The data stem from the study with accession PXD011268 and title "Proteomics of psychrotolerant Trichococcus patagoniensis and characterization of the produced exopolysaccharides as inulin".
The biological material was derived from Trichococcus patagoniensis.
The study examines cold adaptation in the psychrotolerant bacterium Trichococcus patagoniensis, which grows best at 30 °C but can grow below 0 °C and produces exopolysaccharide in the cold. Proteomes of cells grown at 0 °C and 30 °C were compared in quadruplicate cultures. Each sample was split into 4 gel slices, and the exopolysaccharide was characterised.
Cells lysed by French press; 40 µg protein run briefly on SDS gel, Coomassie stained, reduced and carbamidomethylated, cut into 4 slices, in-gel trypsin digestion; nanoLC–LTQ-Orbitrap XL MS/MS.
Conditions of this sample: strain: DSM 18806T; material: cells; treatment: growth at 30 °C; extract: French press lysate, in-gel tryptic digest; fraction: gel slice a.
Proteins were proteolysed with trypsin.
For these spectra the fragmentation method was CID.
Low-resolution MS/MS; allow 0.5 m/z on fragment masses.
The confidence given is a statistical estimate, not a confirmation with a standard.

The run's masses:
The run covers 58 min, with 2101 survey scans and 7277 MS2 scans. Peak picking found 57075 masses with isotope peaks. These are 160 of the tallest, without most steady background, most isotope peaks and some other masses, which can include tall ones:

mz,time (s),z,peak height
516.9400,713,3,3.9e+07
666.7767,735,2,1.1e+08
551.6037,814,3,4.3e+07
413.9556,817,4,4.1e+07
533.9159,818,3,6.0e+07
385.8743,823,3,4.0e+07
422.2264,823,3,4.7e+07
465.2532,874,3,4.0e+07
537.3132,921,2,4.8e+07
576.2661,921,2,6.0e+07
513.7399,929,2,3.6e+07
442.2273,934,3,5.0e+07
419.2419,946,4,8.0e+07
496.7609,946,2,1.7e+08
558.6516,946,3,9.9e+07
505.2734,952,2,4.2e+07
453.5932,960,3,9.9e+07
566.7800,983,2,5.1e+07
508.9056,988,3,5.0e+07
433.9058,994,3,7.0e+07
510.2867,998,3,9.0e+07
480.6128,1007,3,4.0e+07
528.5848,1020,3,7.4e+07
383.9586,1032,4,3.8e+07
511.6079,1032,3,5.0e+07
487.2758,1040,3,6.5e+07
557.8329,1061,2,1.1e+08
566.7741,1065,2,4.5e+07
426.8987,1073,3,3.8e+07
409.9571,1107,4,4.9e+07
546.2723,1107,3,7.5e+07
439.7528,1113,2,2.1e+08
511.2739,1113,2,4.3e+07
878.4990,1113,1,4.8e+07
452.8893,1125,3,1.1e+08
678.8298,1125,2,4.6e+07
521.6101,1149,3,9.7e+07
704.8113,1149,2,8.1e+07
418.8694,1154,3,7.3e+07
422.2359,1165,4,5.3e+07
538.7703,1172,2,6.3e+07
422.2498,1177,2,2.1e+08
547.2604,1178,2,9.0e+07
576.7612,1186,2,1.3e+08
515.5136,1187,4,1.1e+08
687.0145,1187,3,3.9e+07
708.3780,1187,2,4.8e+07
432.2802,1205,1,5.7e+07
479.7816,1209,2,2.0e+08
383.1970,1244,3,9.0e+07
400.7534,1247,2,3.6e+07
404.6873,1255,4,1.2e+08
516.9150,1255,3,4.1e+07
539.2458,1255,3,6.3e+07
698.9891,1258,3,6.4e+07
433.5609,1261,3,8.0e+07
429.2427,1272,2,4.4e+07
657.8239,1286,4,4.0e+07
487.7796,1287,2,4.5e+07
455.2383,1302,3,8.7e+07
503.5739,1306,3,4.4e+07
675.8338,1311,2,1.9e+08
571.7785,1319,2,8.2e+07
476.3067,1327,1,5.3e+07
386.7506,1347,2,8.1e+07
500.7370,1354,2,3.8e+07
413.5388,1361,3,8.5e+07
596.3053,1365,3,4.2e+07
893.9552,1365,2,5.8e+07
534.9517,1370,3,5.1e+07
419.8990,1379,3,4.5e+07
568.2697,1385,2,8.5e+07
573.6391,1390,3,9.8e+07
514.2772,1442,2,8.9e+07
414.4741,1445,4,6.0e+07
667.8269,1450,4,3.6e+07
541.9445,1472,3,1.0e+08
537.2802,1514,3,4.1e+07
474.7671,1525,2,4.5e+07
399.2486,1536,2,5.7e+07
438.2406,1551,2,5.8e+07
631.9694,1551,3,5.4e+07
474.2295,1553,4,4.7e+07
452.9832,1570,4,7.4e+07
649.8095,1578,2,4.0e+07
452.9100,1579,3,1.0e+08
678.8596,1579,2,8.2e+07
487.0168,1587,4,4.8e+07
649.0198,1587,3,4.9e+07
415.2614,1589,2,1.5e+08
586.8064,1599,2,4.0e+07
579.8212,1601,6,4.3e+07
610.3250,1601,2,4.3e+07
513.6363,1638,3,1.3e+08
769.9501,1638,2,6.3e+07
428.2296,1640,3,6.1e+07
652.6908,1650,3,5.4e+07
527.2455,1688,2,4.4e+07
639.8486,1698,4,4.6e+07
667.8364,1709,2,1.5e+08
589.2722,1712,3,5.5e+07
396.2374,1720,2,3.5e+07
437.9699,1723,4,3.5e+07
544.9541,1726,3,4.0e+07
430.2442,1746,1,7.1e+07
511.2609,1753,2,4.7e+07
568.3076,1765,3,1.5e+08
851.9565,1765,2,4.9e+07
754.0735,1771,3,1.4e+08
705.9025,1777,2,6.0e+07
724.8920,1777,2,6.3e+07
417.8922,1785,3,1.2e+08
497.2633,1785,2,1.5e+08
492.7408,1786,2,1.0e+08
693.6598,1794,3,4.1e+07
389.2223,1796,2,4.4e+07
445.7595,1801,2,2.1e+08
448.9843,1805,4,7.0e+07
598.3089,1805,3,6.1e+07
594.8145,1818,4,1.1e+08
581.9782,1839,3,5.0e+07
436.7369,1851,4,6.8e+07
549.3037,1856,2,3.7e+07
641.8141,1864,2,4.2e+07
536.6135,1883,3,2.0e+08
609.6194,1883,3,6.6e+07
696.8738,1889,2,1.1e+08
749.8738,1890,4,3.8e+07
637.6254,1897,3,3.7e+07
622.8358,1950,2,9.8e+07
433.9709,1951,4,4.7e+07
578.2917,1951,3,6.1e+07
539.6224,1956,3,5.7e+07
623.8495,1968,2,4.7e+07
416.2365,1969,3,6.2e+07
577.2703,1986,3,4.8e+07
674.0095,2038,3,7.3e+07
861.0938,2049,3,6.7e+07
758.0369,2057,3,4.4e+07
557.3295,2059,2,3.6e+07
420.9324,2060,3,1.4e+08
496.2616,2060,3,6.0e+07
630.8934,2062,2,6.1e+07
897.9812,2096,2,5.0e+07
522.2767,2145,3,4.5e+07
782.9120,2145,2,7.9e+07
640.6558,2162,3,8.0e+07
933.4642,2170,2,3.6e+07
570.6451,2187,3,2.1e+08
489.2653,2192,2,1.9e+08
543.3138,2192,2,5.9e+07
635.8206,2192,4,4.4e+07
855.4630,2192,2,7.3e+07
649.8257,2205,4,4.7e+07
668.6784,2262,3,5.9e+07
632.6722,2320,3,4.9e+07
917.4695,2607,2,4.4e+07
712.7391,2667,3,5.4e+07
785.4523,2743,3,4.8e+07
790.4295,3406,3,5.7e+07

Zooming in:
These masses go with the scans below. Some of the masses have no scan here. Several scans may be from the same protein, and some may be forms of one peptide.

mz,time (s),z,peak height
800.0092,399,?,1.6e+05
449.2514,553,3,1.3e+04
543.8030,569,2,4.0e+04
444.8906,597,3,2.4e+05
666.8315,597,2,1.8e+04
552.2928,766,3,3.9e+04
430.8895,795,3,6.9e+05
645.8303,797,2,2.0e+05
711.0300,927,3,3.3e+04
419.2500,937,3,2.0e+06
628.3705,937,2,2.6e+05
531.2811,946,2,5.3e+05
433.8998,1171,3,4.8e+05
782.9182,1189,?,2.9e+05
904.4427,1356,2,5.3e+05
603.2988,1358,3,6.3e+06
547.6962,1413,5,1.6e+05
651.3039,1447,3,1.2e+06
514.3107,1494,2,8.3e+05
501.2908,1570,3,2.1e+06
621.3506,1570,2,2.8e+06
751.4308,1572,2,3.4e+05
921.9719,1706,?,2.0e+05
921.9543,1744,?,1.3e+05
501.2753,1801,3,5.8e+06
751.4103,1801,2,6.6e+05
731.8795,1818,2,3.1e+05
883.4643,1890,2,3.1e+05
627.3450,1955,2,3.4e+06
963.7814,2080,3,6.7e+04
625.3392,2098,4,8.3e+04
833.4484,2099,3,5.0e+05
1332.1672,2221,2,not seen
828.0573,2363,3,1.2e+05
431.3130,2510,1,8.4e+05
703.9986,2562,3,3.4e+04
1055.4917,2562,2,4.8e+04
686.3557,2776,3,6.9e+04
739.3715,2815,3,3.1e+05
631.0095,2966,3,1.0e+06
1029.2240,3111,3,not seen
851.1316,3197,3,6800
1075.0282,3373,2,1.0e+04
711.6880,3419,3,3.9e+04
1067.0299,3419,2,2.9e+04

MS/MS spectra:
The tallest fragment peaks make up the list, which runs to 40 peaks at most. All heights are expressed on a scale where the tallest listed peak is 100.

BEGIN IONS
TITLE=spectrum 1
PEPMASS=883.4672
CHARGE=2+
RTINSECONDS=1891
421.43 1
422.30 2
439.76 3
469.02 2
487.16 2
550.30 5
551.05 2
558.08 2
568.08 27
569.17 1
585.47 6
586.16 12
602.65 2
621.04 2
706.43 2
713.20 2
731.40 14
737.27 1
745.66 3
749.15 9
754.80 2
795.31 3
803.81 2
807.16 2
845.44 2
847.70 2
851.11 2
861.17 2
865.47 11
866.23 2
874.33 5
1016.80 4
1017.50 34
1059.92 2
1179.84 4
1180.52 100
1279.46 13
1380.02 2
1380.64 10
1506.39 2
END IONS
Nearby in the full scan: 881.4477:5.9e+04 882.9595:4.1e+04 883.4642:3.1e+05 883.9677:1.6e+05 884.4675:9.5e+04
Suggested sequence: GTVQTVYPLTETSELK
Match confidence: confident
Protein: Carboxyl-terminal processing protease (C8U37_10811, A0A2T5IKU0)
Assignments:
y9 1017.50
y10 1180.52
y11 1279.46
y12 1380.64
y13^2+ 754.80
b5 487.16
b6 586.16
b7 749.15
y14-18^2+ 795.31
b6-18 568.08
b7-18 731.40
parent-18^2+ 874.33

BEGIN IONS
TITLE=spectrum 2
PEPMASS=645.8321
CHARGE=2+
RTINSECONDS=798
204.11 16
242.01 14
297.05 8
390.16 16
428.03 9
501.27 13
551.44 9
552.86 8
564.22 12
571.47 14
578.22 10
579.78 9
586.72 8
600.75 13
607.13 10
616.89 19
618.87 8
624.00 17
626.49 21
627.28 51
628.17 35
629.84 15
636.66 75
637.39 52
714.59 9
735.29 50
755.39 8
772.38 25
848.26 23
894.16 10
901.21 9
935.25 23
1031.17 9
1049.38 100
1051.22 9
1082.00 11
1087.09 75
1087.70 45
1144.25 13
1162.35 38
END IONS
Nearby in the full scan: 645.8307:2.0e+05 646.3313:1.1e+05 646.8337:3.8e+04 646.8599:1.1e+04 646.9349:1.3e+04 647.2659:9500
Suggested sequence: KINSLSEEADGK
Match confidence: confident
Protein: Formate--tetrahydrofolate ligase (fhs, A0A2T5IKT3)
Assignments:
y2 204.11
y4 390.16
y7 735.29
y8 848.26
y9 935.25
y10 1049.38
y11 1162.35
b2 242.01
b7 772.38
b8 901.21
b10 1087.70
b11 1144.25
y5-18 501.27
b7-17 755.39
parent-18^2+ 636.66

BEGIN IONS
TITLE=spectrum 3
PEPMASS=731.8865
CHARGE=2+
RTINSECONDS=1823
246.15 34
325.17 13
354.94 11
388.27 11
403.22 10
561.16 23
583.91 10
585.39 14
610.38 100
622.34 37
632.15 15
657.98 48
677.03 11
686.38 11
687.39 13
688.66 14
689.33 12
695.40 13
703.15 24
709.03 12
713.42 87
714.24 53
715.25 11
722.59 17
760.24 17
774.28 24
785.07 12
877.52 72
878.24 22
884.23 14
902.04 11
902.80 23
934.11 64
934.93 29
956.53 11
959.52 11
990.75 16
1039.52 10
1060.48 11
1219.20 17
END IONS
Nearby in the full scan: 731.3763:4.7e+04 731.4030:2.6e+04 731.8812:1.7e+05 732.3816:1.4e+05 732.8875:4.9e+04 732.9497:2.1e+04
Suggested sequence: VFELTVAAAGNNEK
Match confidence: fairly confident
Protein: CoA-disulfide reductase (C8U37_1024, A0A2T5IQ00)
Assignments:
y5 561.16
y6 632.15
y7 703.15
y8 774.28
b6 689.33
b7 760.24
b10 959.52
b9-18 884.23
parent-18^2+ 722.59

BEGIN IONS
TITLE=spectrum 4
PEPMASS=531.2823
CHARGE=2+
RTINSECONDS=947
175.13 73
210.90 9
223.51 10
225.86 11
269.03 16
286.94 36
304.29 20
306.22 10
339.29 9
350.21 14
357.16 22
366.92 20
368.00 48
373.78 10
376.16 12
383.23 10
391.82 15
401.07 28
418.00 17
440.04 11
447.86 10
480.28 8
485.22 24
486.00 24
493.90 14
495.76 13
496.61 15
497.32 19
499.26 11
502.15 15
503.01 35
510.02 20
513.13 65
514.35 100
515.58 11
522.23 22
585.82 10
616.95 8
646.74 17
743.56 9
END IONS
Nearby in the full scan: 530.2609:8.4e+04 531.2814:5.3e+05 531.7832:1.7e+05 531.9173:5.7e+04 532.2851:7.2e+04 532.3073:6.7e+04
Suggested sequence: unknown

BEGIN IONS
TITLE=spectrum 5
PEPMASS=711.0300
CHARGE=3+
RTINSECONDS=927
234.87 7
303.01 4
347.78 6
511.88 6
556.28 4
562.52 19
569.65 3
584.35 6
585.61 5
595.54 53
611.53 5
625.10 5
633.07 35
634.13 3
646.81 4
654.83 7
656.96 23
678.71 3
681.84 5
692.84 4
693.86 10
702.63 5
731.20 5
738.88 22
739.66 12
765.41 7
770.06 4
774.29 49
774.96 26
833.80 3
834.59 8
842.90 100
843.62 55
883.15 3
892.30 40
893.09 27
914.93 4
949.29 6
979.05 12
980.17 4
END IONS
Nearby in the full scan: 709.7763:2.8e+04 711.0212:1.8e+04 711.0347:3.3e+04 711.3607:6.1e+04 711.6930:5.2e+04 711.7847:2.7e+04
Suggested sequence: YAIVHANNPEKAEAYRER
Match confidence: confident
Protein: DhaL domain-containing protein (C8U37_1079, A0A2T5ILD7)
Assignments:
y11^2+ 681.84
y12^2+ 738.88
y13^2+ 774.29
y14^2+ 842.90
y14^3+ 562.52
y15^2+ 892.30
y15^3+ 595.54
y16^3+ 633.07
y17^3+ 656.96
b2 234.87
b12^2+ 654.83
b17^2+ 979.05

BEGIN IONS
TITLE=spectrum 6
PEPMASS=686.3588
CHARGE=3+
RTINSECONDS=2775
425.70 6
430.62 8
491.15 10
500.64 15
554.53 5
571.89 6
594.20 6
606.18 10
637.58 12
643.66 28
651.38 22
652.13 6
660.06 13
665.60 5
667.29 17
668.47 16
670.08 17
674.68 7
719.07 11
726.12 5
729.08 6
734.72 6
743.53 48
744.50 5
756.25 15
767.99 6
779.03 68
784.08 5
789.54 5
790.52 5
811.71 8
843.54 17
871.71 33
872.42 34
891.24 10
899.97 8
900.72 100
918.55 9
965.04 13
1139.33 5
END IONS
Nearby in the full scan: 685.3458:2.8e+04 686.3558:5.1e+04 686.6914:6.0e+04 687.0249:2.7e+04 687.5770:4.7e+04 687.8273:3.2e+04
Suggested sequence: GAEGGEALANAVVKAIDENTK
Match confidence: confident
Protein: Formate--tetrahydrofolate ligase (fhs, A0A2T5IKT3)
Assignments:
y4 491.15
y5 606.18
y8 918.55
y11^2+ 594.20
y12^2+ 651.38
y14^2+ 743.53
y15^2+ 779.03
y16^2+ 843.54
y17^2+ 872.42
y18^2+ 900.72
y19^2+ 965.04
y19^3+ 643.66
b9 756.25
b15^2+ 670.08
b17^2+ 784.08
b8-18 or y20^3+ 667.29

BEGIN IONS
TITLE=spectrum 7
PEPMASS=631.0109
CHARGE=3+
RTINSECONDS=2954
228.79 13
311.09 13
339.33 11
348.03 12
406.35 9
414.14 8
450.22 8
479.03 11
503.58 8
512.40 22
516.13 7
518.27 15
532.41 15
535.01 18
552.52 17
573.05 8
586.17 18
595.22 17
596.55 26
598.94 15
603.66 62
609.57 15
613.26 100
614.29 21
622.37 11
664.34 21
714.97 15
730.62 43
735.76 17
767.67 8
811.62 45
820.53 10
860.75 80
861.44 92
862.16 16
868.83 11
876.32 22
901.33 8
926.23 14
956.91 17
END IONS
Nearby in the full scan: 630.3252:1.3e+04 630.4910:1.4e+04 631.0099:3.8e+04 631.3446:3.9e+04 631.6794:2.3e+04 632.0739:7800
Suggested sequence: unassigned

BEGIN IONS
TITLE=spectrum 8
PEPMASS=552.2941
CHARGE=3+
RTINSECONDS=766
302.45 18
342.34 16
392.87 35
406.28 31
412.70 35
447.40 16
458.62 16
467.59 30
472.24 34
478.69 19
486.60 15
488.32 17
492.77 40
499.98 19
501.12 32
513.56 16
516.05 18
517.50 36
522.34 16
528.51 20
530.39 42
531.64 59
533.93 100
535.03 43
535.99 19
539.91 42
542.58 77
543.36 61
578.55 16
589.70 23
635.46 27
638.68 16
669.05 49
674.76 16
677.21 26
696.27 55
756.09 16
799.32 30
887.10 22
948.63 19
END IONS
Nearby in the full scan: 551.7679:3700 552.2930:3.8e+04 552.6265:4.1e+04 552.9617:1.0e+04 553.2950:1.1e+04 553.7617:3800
Suggested sequence: none found

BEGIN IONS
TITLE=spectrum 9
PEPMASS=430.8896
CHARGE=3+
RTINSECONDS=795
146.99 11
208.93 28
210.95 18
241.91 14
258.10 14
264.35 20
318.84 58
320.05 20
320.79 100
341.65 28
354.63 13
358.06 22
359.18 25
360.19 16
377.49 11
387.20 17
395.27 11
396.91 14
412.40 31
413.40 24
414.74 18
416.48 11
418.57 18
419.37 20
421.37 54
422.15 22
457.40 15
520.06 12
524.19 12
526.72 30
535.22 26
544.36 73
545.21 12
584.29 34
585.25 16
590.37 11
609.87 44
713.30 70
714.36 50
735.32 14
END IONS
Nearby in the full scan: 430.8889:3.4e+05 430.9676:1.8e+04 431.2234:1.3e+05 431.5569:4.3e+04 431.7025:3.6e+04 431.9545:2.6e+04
Suggested sequence: KINSLSEEADGK
Match confidence: fairly confident
Protein: Formate--tetrahydrofolate ligase (fhs, A0A2T5IKT3)
Assignments:
y1 146.99
y7 735.32
b7^2+ 387.20
b10^2+ 544.36

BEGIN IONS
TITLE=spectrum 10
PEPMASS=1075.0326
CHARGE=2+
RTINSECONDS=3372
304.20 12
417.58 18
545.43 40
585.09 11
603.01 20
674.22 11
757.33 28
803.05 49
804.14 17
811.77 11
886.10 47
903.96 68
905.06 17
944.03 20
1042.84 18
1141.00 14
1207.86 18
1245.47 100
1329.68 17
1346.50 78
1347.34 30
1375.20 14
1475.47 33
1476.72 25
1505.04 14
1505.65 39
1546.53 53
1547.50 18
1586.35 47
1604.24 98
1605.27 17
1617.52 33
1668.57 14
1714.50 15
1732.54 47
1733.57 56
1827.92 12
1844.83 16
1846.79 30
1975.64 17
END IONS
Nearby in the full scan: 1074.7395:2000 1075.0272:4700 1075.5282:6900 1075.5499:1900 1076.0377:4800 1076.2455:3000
Suggested sequence: AAEM(ox)IAAETPFDEIVGAIER
Match confidence: confident
Protein: DhaL domain-containing protein (C8U37_1079, A0A2T5ILD7)
Assignments:
y2 304.20
y7 757.33
y11 1245.47
y12 1346.50
y13 1475.47
y14 1546.53
y15 1617.52
b6 603.01
b7 674.22
b8 803.05
b9 903.96
b14 1505.65
b17 1732.54
b6-18 585.09
b15-18 1586.35
b17-18 1714.50
y8 or b9-18 886.10
b8 isotope 804.14
b9 isotope 905.06
y12 isotope 1347.34
y14 isotope 1547.50
b17 isotope 1733.57

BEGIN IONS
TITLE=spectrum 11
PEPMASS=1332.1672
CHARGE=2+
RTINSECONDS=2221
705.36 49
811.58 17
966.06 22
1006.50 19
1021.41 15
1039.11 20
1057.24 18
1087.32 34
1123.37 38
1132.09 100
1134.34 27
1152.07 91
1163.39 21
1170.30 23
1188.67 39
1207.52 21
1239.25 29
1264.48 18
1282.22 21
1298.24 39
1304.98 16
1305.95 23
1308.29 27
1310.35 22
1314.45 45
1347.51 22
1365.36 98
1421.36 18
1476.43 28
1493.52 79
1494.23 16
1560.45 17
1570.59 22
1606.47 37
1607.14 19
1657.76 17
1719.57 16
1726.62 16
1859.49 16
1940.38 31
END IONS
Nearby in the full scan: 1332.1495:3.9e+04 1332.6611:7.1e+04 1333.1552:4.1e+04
Suggested sequence: SVTLPSTEEIIQGTNSSTLDSAAADR
Match confidence: fairly confident
Protein: Carboxyl-terminal processing protease (C8U37_10811, A0A2T5IKU0)
Assignments:
y7 705.36
y10 1006.50
y12 1207.52
y13 1308.29
y14 1365.36
y15 1493.52
y16 1606.47
y17 1719.57
y22^2+ 1132.09
y23^2+ 1188.67
y24^2+ 1239.25
b10 1057.24
b11 1170.30
b12 1298.24
b15 1570.59
b16 1657.76
y14-18 1347.51
y15-17 1476.43
b10-18 1039.11
b17-18 1726.62

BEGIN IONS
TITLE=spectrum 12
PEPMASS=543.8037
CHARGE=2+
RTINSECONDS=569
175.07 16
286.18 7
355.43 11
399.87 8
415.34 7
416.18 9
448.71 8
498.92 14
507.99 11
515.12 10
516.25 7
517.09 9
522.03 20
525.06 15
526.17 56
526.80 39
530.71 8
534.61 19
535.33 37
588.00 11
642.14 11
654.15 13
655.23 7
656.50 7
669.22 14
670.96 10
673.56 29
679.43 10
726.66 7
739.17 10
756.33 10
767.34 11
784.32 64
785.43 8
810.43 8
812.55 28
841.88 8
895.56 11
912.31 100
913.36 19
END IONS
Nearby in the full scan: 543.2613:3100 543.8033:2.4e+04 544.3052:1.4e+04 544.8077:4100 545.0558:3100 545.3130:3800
Suggested sequence: GVTREQIQR
Match confidence: fairly confident
Protein: Elongation factor Tu (tuf, A0A2T5IP87)
Assignments:
y1 175.07
y3 416.18
y6^2+ 415.34
b7 784.32
b8 912.31
y2-17 286.18
b5-18 525.06
b6-17 654.15
b7-17 767.34
y8^2+ or a5 515.12
parent-18^2+ 534.61
b7 isotope 785.43
b8 isotope 913.36

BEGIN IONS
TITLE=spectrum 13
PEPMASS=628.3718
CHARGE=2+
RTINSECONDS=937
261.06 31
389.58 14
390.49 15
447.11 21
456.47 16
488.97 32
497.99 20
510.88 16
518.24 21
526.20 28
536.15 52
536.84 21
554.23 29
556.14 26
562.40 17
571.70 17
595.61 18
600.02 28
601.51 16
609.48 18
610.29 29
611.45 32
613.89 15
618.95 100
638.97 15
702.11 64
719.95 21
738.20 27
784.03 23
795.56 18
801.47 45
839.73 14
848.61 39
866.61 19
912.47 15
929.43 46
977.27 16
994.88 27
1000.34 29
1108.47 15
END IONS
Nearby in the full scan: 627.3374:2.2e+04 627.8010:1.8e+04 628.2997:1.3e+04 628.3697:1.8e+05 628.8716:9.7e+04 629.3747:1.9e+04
Suggested sequence: LAAAQVAIKENK
Match confidence: confident
Protein: Pyruvate, phosphate dikinase (C8U37_10580, A0A2T5IMY6)
Assignments:
y2 261.06
y4 518.24
y6 702.11
y7 801.47
y8 929.43
y9 1000.34
y11^2+ 571.70
b6 554.23
b8 738.20
b9 866.61
y8-17 912.47
y10^2+ or b6-18 536.15
parent-18^2+ 618.95

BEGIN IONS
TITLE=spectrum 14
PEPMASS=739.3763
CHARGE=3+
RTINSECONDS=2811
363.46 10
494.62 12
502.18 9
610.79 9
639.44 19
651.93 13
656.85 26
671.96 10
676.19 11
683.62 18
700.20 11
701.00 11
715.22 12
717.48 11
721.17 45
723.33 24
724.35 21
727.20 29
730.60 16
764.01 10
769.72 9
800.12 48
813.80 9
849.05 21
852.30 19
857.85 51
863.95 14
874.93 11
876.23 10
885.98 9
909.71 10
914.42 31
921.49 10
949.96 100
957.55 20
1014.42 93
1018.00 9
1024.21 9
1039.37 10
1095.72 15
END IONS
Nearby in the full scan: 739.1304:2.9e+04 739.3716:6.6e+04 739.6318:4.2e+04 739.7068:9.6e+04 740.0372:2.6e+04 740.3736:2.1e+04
Suggested sequence: STEALDMYTALTDSKDLLTK
Match confidence: fairly confident
Protein: Single-stranded-DNA-specific exonuclease RecJ (C8U37_10923, A0A2T5IKB7)
Assignments:
y6 717.48
y14^2+ 800.12
y15^2+ 857.85
y16^2+ 914.42
y17^2+ 949.96
y18^2+ 1014.42
b5 502.18

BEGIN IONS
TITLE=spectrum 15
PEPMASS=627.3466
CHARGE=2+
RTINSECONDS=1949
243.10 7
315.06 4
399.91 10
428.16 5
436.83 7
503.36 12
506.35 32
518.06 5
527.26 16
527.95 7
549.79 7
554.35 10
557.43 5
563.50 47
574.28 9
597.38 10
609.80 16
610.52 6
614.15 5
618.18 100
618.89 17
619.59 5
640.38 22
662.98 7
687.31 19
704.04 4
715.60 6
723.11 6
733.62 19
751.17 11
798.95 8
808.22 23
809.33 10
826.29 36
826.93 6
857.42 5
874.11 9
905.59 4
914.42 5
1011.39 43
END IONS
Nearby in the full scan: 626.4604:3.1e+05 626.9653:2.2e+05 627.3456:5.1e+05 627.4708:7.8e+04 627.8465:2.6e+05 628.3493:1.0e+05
Suggested sequence: QNPGGLLDQALK
Match confidence: confident
Protein: Carboxyl-terminal processing protease (C8U37_10811, A0A2T5IKU0)
Assignments:
y5 574.28
y6 687.31
y8 857.42
y9 914.42
y10 1011.39
y10^2+ 506.35
y11^2+ 563.50
b9-18 905.59
parent-18^2+ 618.18

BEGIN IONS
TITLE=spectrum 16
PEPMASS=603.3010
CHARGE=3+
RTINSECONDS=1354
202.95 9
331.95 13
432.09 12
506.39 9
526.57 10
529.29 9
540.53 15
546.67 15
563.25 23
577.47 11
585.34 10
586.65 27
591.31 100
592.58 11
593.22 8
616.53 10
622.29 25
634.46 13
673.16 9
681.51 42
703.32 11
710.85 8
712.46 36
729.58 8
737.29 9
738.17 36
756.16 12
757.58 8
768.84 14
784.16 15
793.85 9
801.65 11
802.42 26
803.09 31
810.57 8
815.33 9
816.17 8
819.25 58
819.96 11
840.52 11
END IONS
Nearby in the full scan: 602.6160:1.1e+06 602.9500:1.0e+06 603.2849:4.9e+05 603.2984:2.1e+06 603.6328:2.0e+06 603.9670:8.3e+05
Suggested sequence: GITINTSHVEYSTETR
Match confidence: fairly confident
Protein: Elongation factor Tu (tuf, A0A2T5IP87)
Assignments:
y4 506.39
y5 593.22
y6 756.16
y12^2+ 712.46
y13^2+ 768.84
y14^2+ 819.25
y14-18^2+ 810.57

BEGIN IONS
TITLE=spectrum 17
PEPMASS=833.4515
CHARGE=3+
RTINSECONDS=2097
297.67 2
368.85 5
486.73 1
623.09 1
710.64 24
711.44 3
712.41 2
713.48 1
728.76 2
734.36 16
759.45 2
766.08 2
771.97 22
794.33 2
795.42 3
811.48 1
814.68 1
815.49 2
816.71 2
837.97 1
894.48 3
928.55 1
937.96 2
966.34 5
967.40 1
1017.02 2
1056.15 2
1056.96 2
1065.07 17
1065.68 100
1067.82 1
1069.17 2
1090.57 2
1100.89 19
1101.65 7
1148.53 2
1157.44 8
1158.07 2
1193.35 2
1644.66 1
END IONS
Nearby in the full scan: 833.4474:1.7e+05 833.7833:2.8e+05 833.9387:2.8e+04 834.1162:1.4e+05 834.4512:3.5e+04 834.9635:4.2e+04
Suggested sequence: LAIAPTGSISYVNETSASLHPITR
Match confidence: confident
Protein: Ribonucleoside-diphosphate reductase (C8U37_12321, A0A2T5IBP2)
Assignments:
y6^2+ 368.85
y17^2+ 937.96
y18^2+ 966.34
y19^2+ 1017.02
y20^2+ 1065.68
y20^3+ 710.64
y21^2+ 1100.89
y21^3+ 734.36
y22^2+ 1157.44
y22^3+ 771.97
b15^2+ 759.45

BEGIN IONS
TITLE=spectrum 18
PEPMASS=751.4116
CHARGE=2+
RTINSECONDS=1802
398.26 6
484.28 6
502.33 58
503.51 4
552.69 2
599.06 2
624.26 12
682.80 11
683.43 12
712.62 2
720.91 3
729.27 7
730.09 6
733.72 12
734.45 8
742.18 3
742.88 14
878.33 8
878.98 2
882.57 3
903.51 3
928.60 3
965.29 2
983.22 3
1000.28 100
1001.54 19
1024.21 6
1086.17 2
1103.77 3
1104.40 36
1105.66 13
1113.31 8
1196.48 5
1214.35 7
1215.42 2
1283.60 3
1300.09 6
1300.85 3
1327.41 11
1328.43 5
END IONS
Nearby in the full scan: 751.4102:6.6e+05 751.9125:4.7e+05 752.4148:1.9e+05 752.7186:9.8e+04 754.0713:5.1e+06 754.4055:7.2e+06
Suggested sequence: AIGRPENFDITIR
Match confidence: confident
Protein: Formate--tetrahydrofolate ligase (fhs, A0A2T5IKT3)
Assignments:
y4 502.33
y7 878.33
y9 1104.40
y9^2+ 552.69
b4 398.26
b6 624.26
b9 1000.28
b10 1113.31
b11 1214.35
b12 1327.41
y4-18 484.28
b9-17 983.22
b11-18 1196.48
parent-18^2+ 742.18
y4 isotope 503.51
b11 isotope 1215.42
b12 isotope 1328.43

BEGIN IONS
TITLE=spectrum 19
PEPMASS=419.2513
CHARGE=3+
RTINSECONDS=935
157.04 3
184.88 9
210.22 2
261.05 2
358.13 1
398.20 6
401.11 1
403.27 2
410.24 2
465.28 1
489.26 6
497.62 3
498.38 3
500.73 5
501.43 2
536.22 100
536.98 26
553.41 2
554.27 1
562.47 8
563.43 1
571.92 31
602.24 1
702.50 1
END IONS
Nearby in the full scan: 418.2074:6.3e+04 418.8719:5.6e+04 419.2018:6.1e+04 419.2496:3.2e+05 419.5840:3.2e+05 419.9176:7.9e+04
Suggested sequence: LAAAQVAIKENK
Match confidence: confident
Protein: Pyruvate, phosphate dikinase (C8U37_10580, A0A2T5IMY6)
Assignments:
y2 261.05
y9^2+ 500.73
y10^2+ 536.22
y11^2+ 571.92
b2 184.88
b10^2+ 498.38
b10-18^2+ 489.26
a2 157.04

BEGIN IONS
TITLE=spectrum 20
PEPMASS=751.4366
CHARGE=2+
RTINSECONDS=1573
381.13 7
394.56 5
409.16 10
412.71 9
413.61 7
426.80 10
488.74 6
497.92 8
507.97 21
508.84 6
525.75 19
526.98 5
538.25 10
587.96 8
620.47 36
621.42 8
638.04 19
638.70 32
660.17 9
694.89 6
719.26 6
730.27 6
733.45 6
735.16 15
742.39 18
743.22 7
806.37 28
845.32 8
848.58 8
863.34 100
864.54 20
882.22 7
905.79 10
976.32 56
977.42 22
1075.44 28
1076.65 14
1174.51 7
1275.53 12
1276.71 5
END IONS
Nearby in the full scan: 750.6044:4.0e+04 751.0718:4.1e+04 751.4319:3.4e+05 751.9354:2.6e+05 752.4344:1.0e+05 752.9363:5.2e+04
Suggested sequence: IITVVIGADESTKR
Match confidence: confident
Protein: serine-type D-Ala-D-Ala carboxypeptidase (C8U37_1134, A0A2T5IIE6)
Assignments:
y5 620.47
y6 735.16
y7 806.37
y8 863.34
y9 976.32
y9^2+ 488.74
y10 1075.44
y10^2+ 538.25
y11 1174.51
y11^2+ 587.96
y12 1275.53
y12^2+ 638.70
y13^2+ 694.89
b9 882.22
y7-18^2+ 394.56
y8-18 845.32
b4-18 409.16
parent-18^2+ 742.39
y9 isotope 977.42
y12 isotope 1276.71

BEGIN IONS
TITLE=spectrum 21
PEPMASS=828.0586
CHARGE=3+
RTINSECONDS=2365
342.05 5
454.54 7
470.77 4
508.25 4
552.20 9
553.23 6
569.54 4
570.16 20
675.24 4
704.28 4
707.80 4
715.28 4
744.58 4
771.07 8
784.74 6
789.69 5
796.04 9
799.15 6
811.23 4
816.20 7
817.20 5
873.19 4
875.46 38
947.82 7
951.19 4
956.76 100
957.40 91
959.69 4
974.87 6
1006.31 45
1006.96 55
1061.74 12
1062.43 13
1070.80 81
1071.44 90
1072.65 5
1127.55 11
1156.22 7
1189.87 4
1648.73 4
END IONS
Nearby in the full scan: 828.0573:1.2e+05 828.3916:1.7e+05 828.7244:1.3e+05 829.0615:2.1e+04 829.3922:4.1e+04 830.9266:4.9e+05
Suggested sequence: NGGLEVYTGNYEDYLFQKSER
Match confidence: confident
Protein: ATP-binding cassette subfamily F protein uup (C8U37_1084, A0A2T5IKT8)
Assignments:
y12^2+ 796.04
y13 1648.73
y14^2+ 875.46
y15^2+ 956.76
y16^2+ 1006.96
y17^2+ 1071.44
y18^2+ 1127.55
y19^2+ 1156.22
y19^3+ 771.07
b4 342.05
b6 570.16
y15-18^2+ 947.82
y17-18^2+ 1061.74
b6-18 552.20
b7-18 715.28
b9-18 873.19

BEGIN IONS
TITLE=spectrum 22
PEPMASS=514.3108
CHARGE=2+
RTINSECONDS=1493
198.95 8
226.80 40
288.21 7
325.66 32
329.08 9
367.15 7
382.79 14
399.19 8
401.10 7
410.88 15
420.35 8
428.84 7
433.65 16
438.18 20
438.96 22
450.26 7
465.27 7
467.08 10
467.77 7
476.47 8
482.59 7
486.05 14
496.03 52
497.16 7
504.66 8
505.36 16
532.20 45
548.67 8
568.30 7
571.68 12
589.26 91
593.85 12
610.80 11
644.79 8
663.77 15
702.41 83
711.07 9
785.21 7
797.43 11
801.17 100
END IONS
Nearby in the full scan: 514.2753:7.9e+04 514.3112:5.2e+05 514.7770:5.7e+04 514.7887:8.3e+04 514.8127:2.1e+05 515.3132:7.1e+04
Suggested sequence: ILVLGPSGSGK
Match confidence: confident
Protein: Energy-coupling factor transport system ATP-binding protein (C8U37_1058, A0A2T5IMR6)
Assignments:
y6 532.20
y7 589.26
y8 702.41
y9 801.17
y9^2+ 401.10
b2 226.80
b4 438.96
b5 496.03
a2 198.95
parent-18^2+ 505.36
b5 isotope 497.16

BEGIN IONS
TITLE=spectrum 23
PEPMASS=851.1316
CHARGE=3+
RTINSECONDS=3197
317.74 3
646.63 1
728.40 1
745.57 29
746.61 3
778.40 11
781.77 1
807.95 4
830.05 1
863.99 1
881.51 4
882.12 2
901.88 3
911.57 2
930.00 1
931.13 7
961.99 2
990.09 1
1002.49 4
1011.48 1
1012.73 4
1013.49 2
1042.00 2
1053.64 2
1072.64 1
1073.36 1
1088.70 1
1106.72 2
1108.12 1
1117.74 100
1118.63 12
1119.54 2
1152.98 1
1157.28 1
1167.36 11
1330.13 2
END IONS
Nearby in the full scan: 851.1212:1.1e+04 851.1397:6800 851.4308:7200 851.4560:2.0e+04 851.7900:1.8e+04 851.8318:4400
Suggested sequence: AFVPLYVAEDSGIEEKIETIVTK
Match confidence: fairly confident
Protein: Formate--tetrahydrofolate ligase (fhs, A0A2T5IKT3)
Assignments:
y16^2+ 881.51
y17^2+ 931.13
y18^2+ 1012.73
y20^2+ 1117.74
y20^3+ 745.57
y21^2+ 1167.36
y21^3+ 778.40

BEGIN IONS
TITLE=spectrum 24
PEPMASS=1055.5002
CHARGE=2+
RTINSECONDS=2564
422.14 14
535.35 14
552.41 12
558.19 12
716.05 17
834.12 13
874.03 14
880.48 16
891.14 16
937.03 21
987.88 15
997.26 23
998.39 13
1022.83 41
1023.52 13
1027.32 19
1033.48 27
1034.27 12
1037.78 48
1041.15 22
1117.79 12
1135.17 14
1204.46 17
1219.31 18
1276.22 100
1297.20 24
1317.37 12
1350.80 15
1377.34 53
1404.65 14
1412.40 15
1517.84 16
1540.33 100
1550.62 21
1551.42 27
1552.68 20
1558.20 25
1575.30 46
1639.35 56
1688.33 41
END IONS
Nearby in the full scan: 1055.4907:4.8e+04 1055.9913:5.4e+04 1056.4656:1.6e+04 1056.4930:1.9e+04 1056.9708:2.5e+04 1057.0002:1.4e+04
Suggested sequence: NGGLEVYTGNYEDYLFQK
Match confidence: confident
Protein: ATP-binding cassette subfamily F protein uup (C8U37_1084, A0A2T5IKT8)
Assignments:
y9 1219.31
y10 1276.22
y11 1377.34
y12 1540.33
y13 1639.35
b8 834.12
b9 891.14
b12 1297.20
b13 1412.40
b14 1575.30
b15 1688.33
b7-17 716.05
b9-17 874.03

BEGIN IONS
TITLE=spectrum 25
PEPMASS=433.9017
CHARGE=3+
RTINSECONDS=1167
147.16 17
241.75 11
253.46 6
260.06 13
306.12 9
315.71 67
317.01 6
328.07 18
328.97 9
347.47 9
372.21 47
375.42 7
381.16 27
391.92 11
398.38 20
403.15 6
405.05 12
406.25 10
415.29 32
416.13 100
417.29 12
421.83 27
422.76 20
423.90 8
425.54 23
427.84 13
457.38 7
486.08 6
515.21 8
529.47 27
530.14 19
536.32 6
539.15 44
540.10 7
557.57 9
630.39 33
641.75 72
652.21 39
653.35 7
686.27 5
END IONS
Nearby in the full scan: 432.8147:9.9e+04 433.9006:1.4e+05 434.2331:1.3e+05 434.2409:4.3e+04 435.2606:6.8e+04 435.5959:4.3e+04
Suggested sequence: QLSEVLPDDKR
Match confidence: confident
Protein: ATP-binding cassette subfamily F protein uup (C8U37_1084, A0A2T5IKT8)
Assignments:
y5 630.39
y5^2+ 315.71
y6^2+ 372.21
y7^2+ 421.83
y9^2+ 530.14
y4-18 515.21
b7-18^2+ 375.42

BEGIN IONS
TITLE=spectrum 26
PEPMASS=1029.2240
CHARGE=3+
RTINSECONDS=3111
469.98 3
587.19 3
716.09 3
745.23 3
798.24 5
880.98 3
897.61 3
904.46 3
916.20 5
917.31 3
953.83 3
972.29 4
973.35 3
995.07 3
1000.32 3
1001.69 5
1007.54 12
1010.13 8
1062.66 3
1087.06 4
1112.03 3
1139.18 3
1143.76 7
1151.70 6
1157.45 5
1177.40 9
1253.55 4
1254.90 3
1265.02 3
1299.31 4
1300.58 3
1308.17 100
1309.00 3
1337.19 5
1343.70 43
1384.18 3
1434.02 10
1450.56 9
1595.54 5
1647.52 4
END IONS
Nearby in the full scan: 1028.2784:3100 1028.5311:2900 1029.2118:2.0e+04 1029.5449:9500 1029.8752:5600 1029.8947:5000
Suggested sequence: unidentified

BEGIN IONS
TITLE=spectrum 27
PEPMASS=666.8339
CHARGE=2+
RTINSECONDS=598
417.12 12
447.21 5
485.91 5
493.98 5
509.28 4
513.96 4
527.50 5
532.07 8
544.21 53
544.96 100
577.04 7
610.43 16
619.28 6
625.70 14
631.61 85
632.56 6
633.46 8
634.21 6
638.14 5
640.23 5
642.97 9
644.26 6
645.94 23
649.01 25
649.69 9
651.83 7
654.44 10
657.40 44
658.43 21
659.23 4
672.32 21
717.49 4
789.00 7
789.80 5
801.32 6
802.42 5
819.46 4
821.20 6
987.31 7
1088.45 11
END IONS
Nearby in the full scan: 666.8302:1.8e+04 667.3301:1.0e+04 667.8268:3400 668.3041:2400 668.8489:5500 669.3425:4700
Suggested sequence: LMTGEEKPQSGR
Match confidence: confident
Protein: Energy-coupling factor transport system ATP-binding protein (C8U37_1058, A0A2T5IMR6)
Assignments:
y4 447.21
y5 544.21
y6 672.32
y7 801.32
y9 987.31
y10 1088.45
y10^2+ 544.96
y11^2+ 610.43
b5 532.07
b6-18 642.97
parent-18^2+ 657.40

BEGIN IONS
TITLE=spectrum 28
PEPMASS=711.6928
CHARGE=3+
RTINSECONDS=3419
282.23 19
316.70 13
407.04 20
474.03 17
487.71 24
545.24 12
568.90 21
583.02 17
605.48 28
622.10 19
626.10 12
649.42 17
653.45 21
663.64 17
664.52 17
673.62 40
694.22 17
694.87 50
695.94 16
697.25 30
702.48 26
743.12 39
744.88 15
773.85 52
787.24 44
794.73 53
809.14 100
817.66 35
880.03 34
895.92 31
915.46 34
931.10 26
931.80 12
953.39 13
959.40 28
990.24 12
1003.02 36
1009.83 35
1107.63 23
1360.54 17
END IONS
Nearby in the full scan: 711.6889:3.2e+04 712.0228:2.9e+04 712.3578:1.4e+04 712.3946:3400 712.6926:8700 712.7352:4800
Suggested sequence: AAEMIAAETPFDEIVGAIER
Match confidence: fairly confident
Protein: DhaL domain-containing protein (C8U37_1079, A0A2T5ILD7)
Assignments:
y5 545.24
y12^2+ 673.62
y14^2+ 773.85
y15^2+ 809.14
y17^2+ 931.80
b8 787.24
b15^2+ 794.73
b18^2+ 915.46

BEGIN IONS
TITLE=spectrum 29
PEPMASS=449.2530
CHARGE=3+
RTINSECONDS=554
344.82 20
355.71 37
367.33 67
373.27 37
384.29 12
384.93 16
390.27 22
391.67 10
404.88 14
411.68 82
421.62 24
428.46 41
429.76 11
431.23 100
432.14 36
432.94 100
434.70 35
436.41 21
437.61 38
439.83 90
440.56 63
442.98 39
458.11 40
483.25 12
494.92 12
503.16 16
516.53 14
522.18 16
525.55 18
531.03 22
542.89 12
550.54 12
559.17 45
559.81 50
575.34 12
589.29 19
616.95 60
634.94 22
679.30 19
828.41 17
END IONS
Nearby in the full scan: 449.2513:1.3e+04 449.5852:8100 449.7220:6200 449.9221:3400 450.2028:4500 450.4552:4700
Suggested sequence: IDEKTGIAKGSAR
Match confidence: confident
Protein: Single-stranded-DNA-specific exonuclease RecJ (C8U37_10923, A0A2T5IKB7)
Assignments:
y4 390.27
y6 589.29
y9^2+ 431.23
y10^2+ 494.92
y11^2+ 559.81
y12^2+ 616.95
y12^3+ 411.68
b8 828.41

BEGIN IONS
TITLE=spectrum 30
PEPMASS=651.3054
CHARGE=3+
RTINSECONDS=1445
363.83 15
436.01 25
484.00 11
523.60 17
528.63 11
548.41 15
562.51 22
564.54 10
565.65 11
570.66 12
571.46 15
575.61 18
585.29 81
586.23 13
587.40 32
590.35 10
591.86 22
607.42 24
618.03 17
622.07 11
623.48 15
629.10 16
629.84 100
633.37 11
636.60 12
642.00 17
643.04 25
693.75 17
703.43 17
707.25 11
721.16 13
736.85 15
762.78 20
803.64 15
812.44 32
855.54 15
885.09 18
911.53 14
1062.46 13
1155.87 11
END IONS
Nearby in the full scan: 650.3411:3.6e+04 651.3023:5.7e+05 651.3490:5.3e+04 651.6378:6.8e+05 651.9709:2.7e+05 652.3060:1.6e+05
Suggested sequence: unidentified

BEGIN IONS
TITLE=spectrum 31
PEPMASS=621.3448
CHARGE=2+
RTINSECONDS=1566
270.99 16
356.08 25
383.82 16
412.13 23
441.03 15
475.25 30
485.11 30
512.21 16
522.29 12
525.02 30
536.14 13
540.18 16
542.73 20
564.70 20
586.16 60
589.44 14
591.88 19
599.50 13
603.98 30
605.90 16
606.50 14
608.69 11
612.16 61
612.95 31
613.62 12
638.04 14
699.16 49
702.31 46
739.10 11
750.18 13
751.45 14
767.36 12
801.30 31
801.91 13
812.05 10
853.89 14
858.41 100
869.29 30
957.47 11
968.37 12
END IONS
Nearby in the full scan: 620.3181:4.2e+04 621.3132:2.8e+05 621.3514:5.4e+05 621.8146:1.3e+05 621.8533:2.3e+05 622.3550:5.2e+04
Suggested sequence: IGGGVGVNLSNVR
Match confidence: fairly confident
Protein: Ribonucleoside-diphosphate reductase (C8U37_12321, A0A2T5IBP2)
Assignments:
y4 475.25
y6 702.31
y7 801.30
y8 858.41
y9 957.47
y11^2+ 536.14
y12^2+ 564.70
b6 441.03
b7 540.18
b9 767.36
b11 968.37
a5 356.08
a7 512.21
parent-18^2+ 612.16

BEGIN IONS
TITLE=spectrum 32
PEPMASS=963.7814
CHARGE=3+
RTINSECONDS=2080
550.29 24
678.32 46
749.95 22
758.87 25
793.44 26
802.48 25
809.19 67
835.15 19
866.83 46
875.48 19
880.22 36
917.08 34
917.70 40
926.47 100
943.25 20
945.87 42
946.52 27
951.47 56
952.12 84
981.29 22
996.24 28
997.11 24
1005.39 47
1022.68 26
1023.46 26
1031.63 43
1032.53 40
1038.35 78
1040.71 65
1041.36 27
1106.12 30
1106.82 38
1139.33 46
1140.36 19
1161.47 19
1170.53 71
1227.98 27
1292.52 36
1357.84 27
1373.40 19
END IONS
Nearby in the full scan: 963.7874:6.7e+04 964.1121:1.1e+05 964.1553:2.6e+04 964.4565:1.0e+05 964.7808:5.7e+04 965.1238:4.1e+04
Suggested sequence: EGVDGLKTGTTLESGASFTGTAMQDEMR
Match confidence: fairly confident
Protein: serine-type D-Ala-D-Ala carboxypeptidase (C8U37_1134, A0A2T5IIE6)
Assignments:
y4 550.29
y5 678.32
y6 809.19
y7 880.22
y8 981.29
y9 1038.35
y10 1139.33
y12 1373.40
b16^2+ 758.87
b17^2+ 802.48
b19^2+ 926.47
b21^2+ 1005.39
b22^2+ 1040.71
b23^2+ 1106.82
b24^2+ 1170.53
b25^2+ 1227.98
b26^2+ 1292.52
b27^2+ 1357.84
b16-18^2+ 749.95
b17-18^2+ 793.44
b18-18^2+ 866.83
b20-18^2+ 945.87
b24-18^2+ 1161.47
y10 isotope 1140.36

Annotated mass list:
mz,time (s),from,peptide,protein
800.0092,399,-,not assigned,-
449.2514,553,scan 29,IDEKTGIAKGSAR,Single-stranded-DNA-specific exonuclease RecJ (A0A2T5IKB7)
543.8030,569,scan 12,GVTREQIQR,tuf
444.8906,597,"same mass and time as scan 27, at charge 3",LMTGEEKPQSGR,Energy-coupling factor transport system ATP-binding protein (A0A2T5IMR6)
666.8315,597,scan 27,LMTGEEKPQSGR,Energy-coupling factor transport system ATP-binding protein (A0A2T5IMR6)
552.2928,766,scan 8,not assigned,-
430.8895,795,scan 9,KINSLSEEADGK,fhs
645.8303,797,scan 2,KINSLSEEADGK,fhs
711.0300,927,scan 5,YAIVHANNPEKAEAYRER,DhaL domain-containing protein (A0A2T5ILD7)
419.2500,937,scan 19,LAAAQVAIKENK,"Pyruvate, phosphate dikinase (A0A2T5IMY6)"
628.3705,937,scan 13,LAAAQVAIKENK,"Pyruvate, phosphate dikinase (A0A2T5IMY6)"
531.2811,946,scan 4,not assigned,-
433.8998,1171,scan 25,QLSEVLPDDKR,ATP-binding cassette subfamily F protein uup (A0A2T5IKT8)
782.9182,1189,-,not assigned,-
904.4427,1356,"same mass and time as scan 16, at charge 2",GITINTSHVEYSTETR,tuf
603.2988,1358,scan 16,GITINTSHVEYSTETR,tuf
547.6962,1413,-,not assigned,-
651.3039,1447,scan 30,not assigned,-
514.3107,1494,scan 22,ILVLGPSGSGK,Energy-coupling factor transport system ATP-binding protein (A0A2T5IMR6)
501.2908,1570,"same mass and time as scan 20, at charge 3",IITVVIGADESTKR,serine-type D-Ala-D-Ala carboxypeptidase (A0A2T5IIE6)
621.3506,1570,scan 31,IGGGVGVNLSNVR,Ribonucleoside-diphosphate reductase (A0A2T5IBP2)
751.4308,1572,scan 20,IITVVIGADESTKR,serine-type D-Ala-D-Ala carboxypeptidase (A0A2T5IIE6)
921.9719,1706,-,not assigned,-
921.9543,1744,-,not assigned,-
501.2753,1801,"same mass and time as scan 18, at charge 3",AIGRPENFDITIR,fhs
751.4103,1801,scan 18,AIGRPENFDITIR,fhs
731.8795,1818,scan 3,VFELTVAAAGNNEK,CoA-disulfide reductase (A0A2T5IQ00)
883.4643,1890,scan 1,GTVQTVYPLTETSELK,Carboxyl-terminal processing protease (A0A2T5IKU0)
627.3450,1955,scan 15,QNPGGLLDQALK,Carboxyl-terminal processing protease (A0A2T5IKU0)
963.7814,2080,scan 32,EGVDGLKTGTTLESGASFTGTAMQDEMR,serine-type D-Ala-D-Ala carboxypeptidase (A0A2T5IIE6)
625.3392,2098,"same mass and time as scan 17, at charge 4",LAIAPTGSISYVNETSASLHPITR,Ribonucleoside-diphosphate reductase (A0A2T5IBP2)
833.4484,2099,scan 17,LAIAPTGSISYVNETSASLHPITR,Ribonucleoside-diphosphate reductase (A0A2T5IBP2)
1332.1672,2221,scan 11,SVTLPSTEEIIQGTNSSTLDSAAADR,Carboxyl-terminal processing protease (A0A2T5IKU0)
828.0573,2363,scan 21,NGGLEVYTGNYEDYLFQKSER,ATP-binding cassette subfamily F protein uup (A0A2T5IKT8)
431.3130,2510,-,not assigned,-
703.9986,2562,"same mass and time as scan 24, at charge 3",NGGLEVYTGNYEDYLFQK,ATP-binding cassette subfamily F protein uup (A0A2T5IKT8)
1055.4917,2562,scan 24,NGGLEVYTGNYEDYLFQK,ATP-binding cassette subfamily F protein uup (A0A2T5IKT8)
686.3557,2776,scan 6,GAEGGEALANAVVKAIDENTK,fhs
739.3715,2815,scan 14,STEALDMYTALTDSKDLLTK,Single-stranded-DNA-specific exonuclease RecJ (A0A2T5IKB7)
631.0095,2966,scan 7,not assigned,-
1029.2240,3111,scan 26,not assigned,-
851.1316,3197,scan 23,AFVPLYVAEDSGIEEKIETIVTK,fhs
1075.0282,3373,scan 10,AAEM(ox)IAAETPFDEIVGAIER,DhaL domain-containing protein (A0A2T5ILD7)
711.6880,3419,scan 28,AAEMIAAETPFDEIVGAIER,DhaL domain-containing protein (A0A2T5ILD7)
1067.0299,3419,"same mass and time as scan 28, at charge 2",AAEMIAAETPFDEIVGAIER,DhaL domain-containing protein (A0A2T5ILD7)

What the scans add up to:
- Scans 1, 11 and 15: 3 peptides of Carboxyl-terminal processing protease (C8U37_10811, A0A2T5IKU0). These scans cover residues 43-68, 262-273 and 350-365 of its 493 residues.
- Scans 2, 6, 9, 18 and 23: 4 peptides of Formate--tetrahydrofolate ligase (fhs, A0A2T5IKT3). These scans cover residues 44-55, 413-456 and 501-513 of its 558 residues.
- Scans 5, 10 and 28: 2 peptides of DhaL domain-containing protein (C8U37_1079, A0A2T5ILD7). These scans cover residues 443-462 and 542-559 of its 597 residues.
- Scans 12 and 16: 2 peptides of Elongation factor Tu (tuf, A0A2T5IP87). These scans cover residues 60-75 and 282-290 of its 395 residues.
- Scans 14 and 29: 2 peptides of Single-stranded-DNA-specific exonuclease RecJ (C8U37_10923, A0A2T5IKB7). These scans cover residues 380-412 of its 776 residues.
- Scans 17 and 31: 2 peptides of Ribonucleoside-diphosphate reductase (C8U37_12321, A0A2T5IBP2). These scans cover residues 201-213 and 580-603 of its 725 residues.
- Scans 20 and 32: 2 peptides of serine-type D-Ala-D-Ala carboxypeptidase (C8U37_1134, A0A2T5IIE6). These scans cover residues 251-292 of its 447 residues.
- Scans 21, 24 and 25: 3 peptides of ATP-binding cassette subfamily F protein uup (C8U37_1084, A0A2T5IKT8). These scans cover residues 230-250 and 389-399 of its 631 residues.
- Scans 22 and 27: 2 peptides of Energy-coupling factor transport system ATP-binding protein (C8U37_1058, A0A2T5IMR6). These scans cover residues 36-46 and 346-357 of its 567 residues.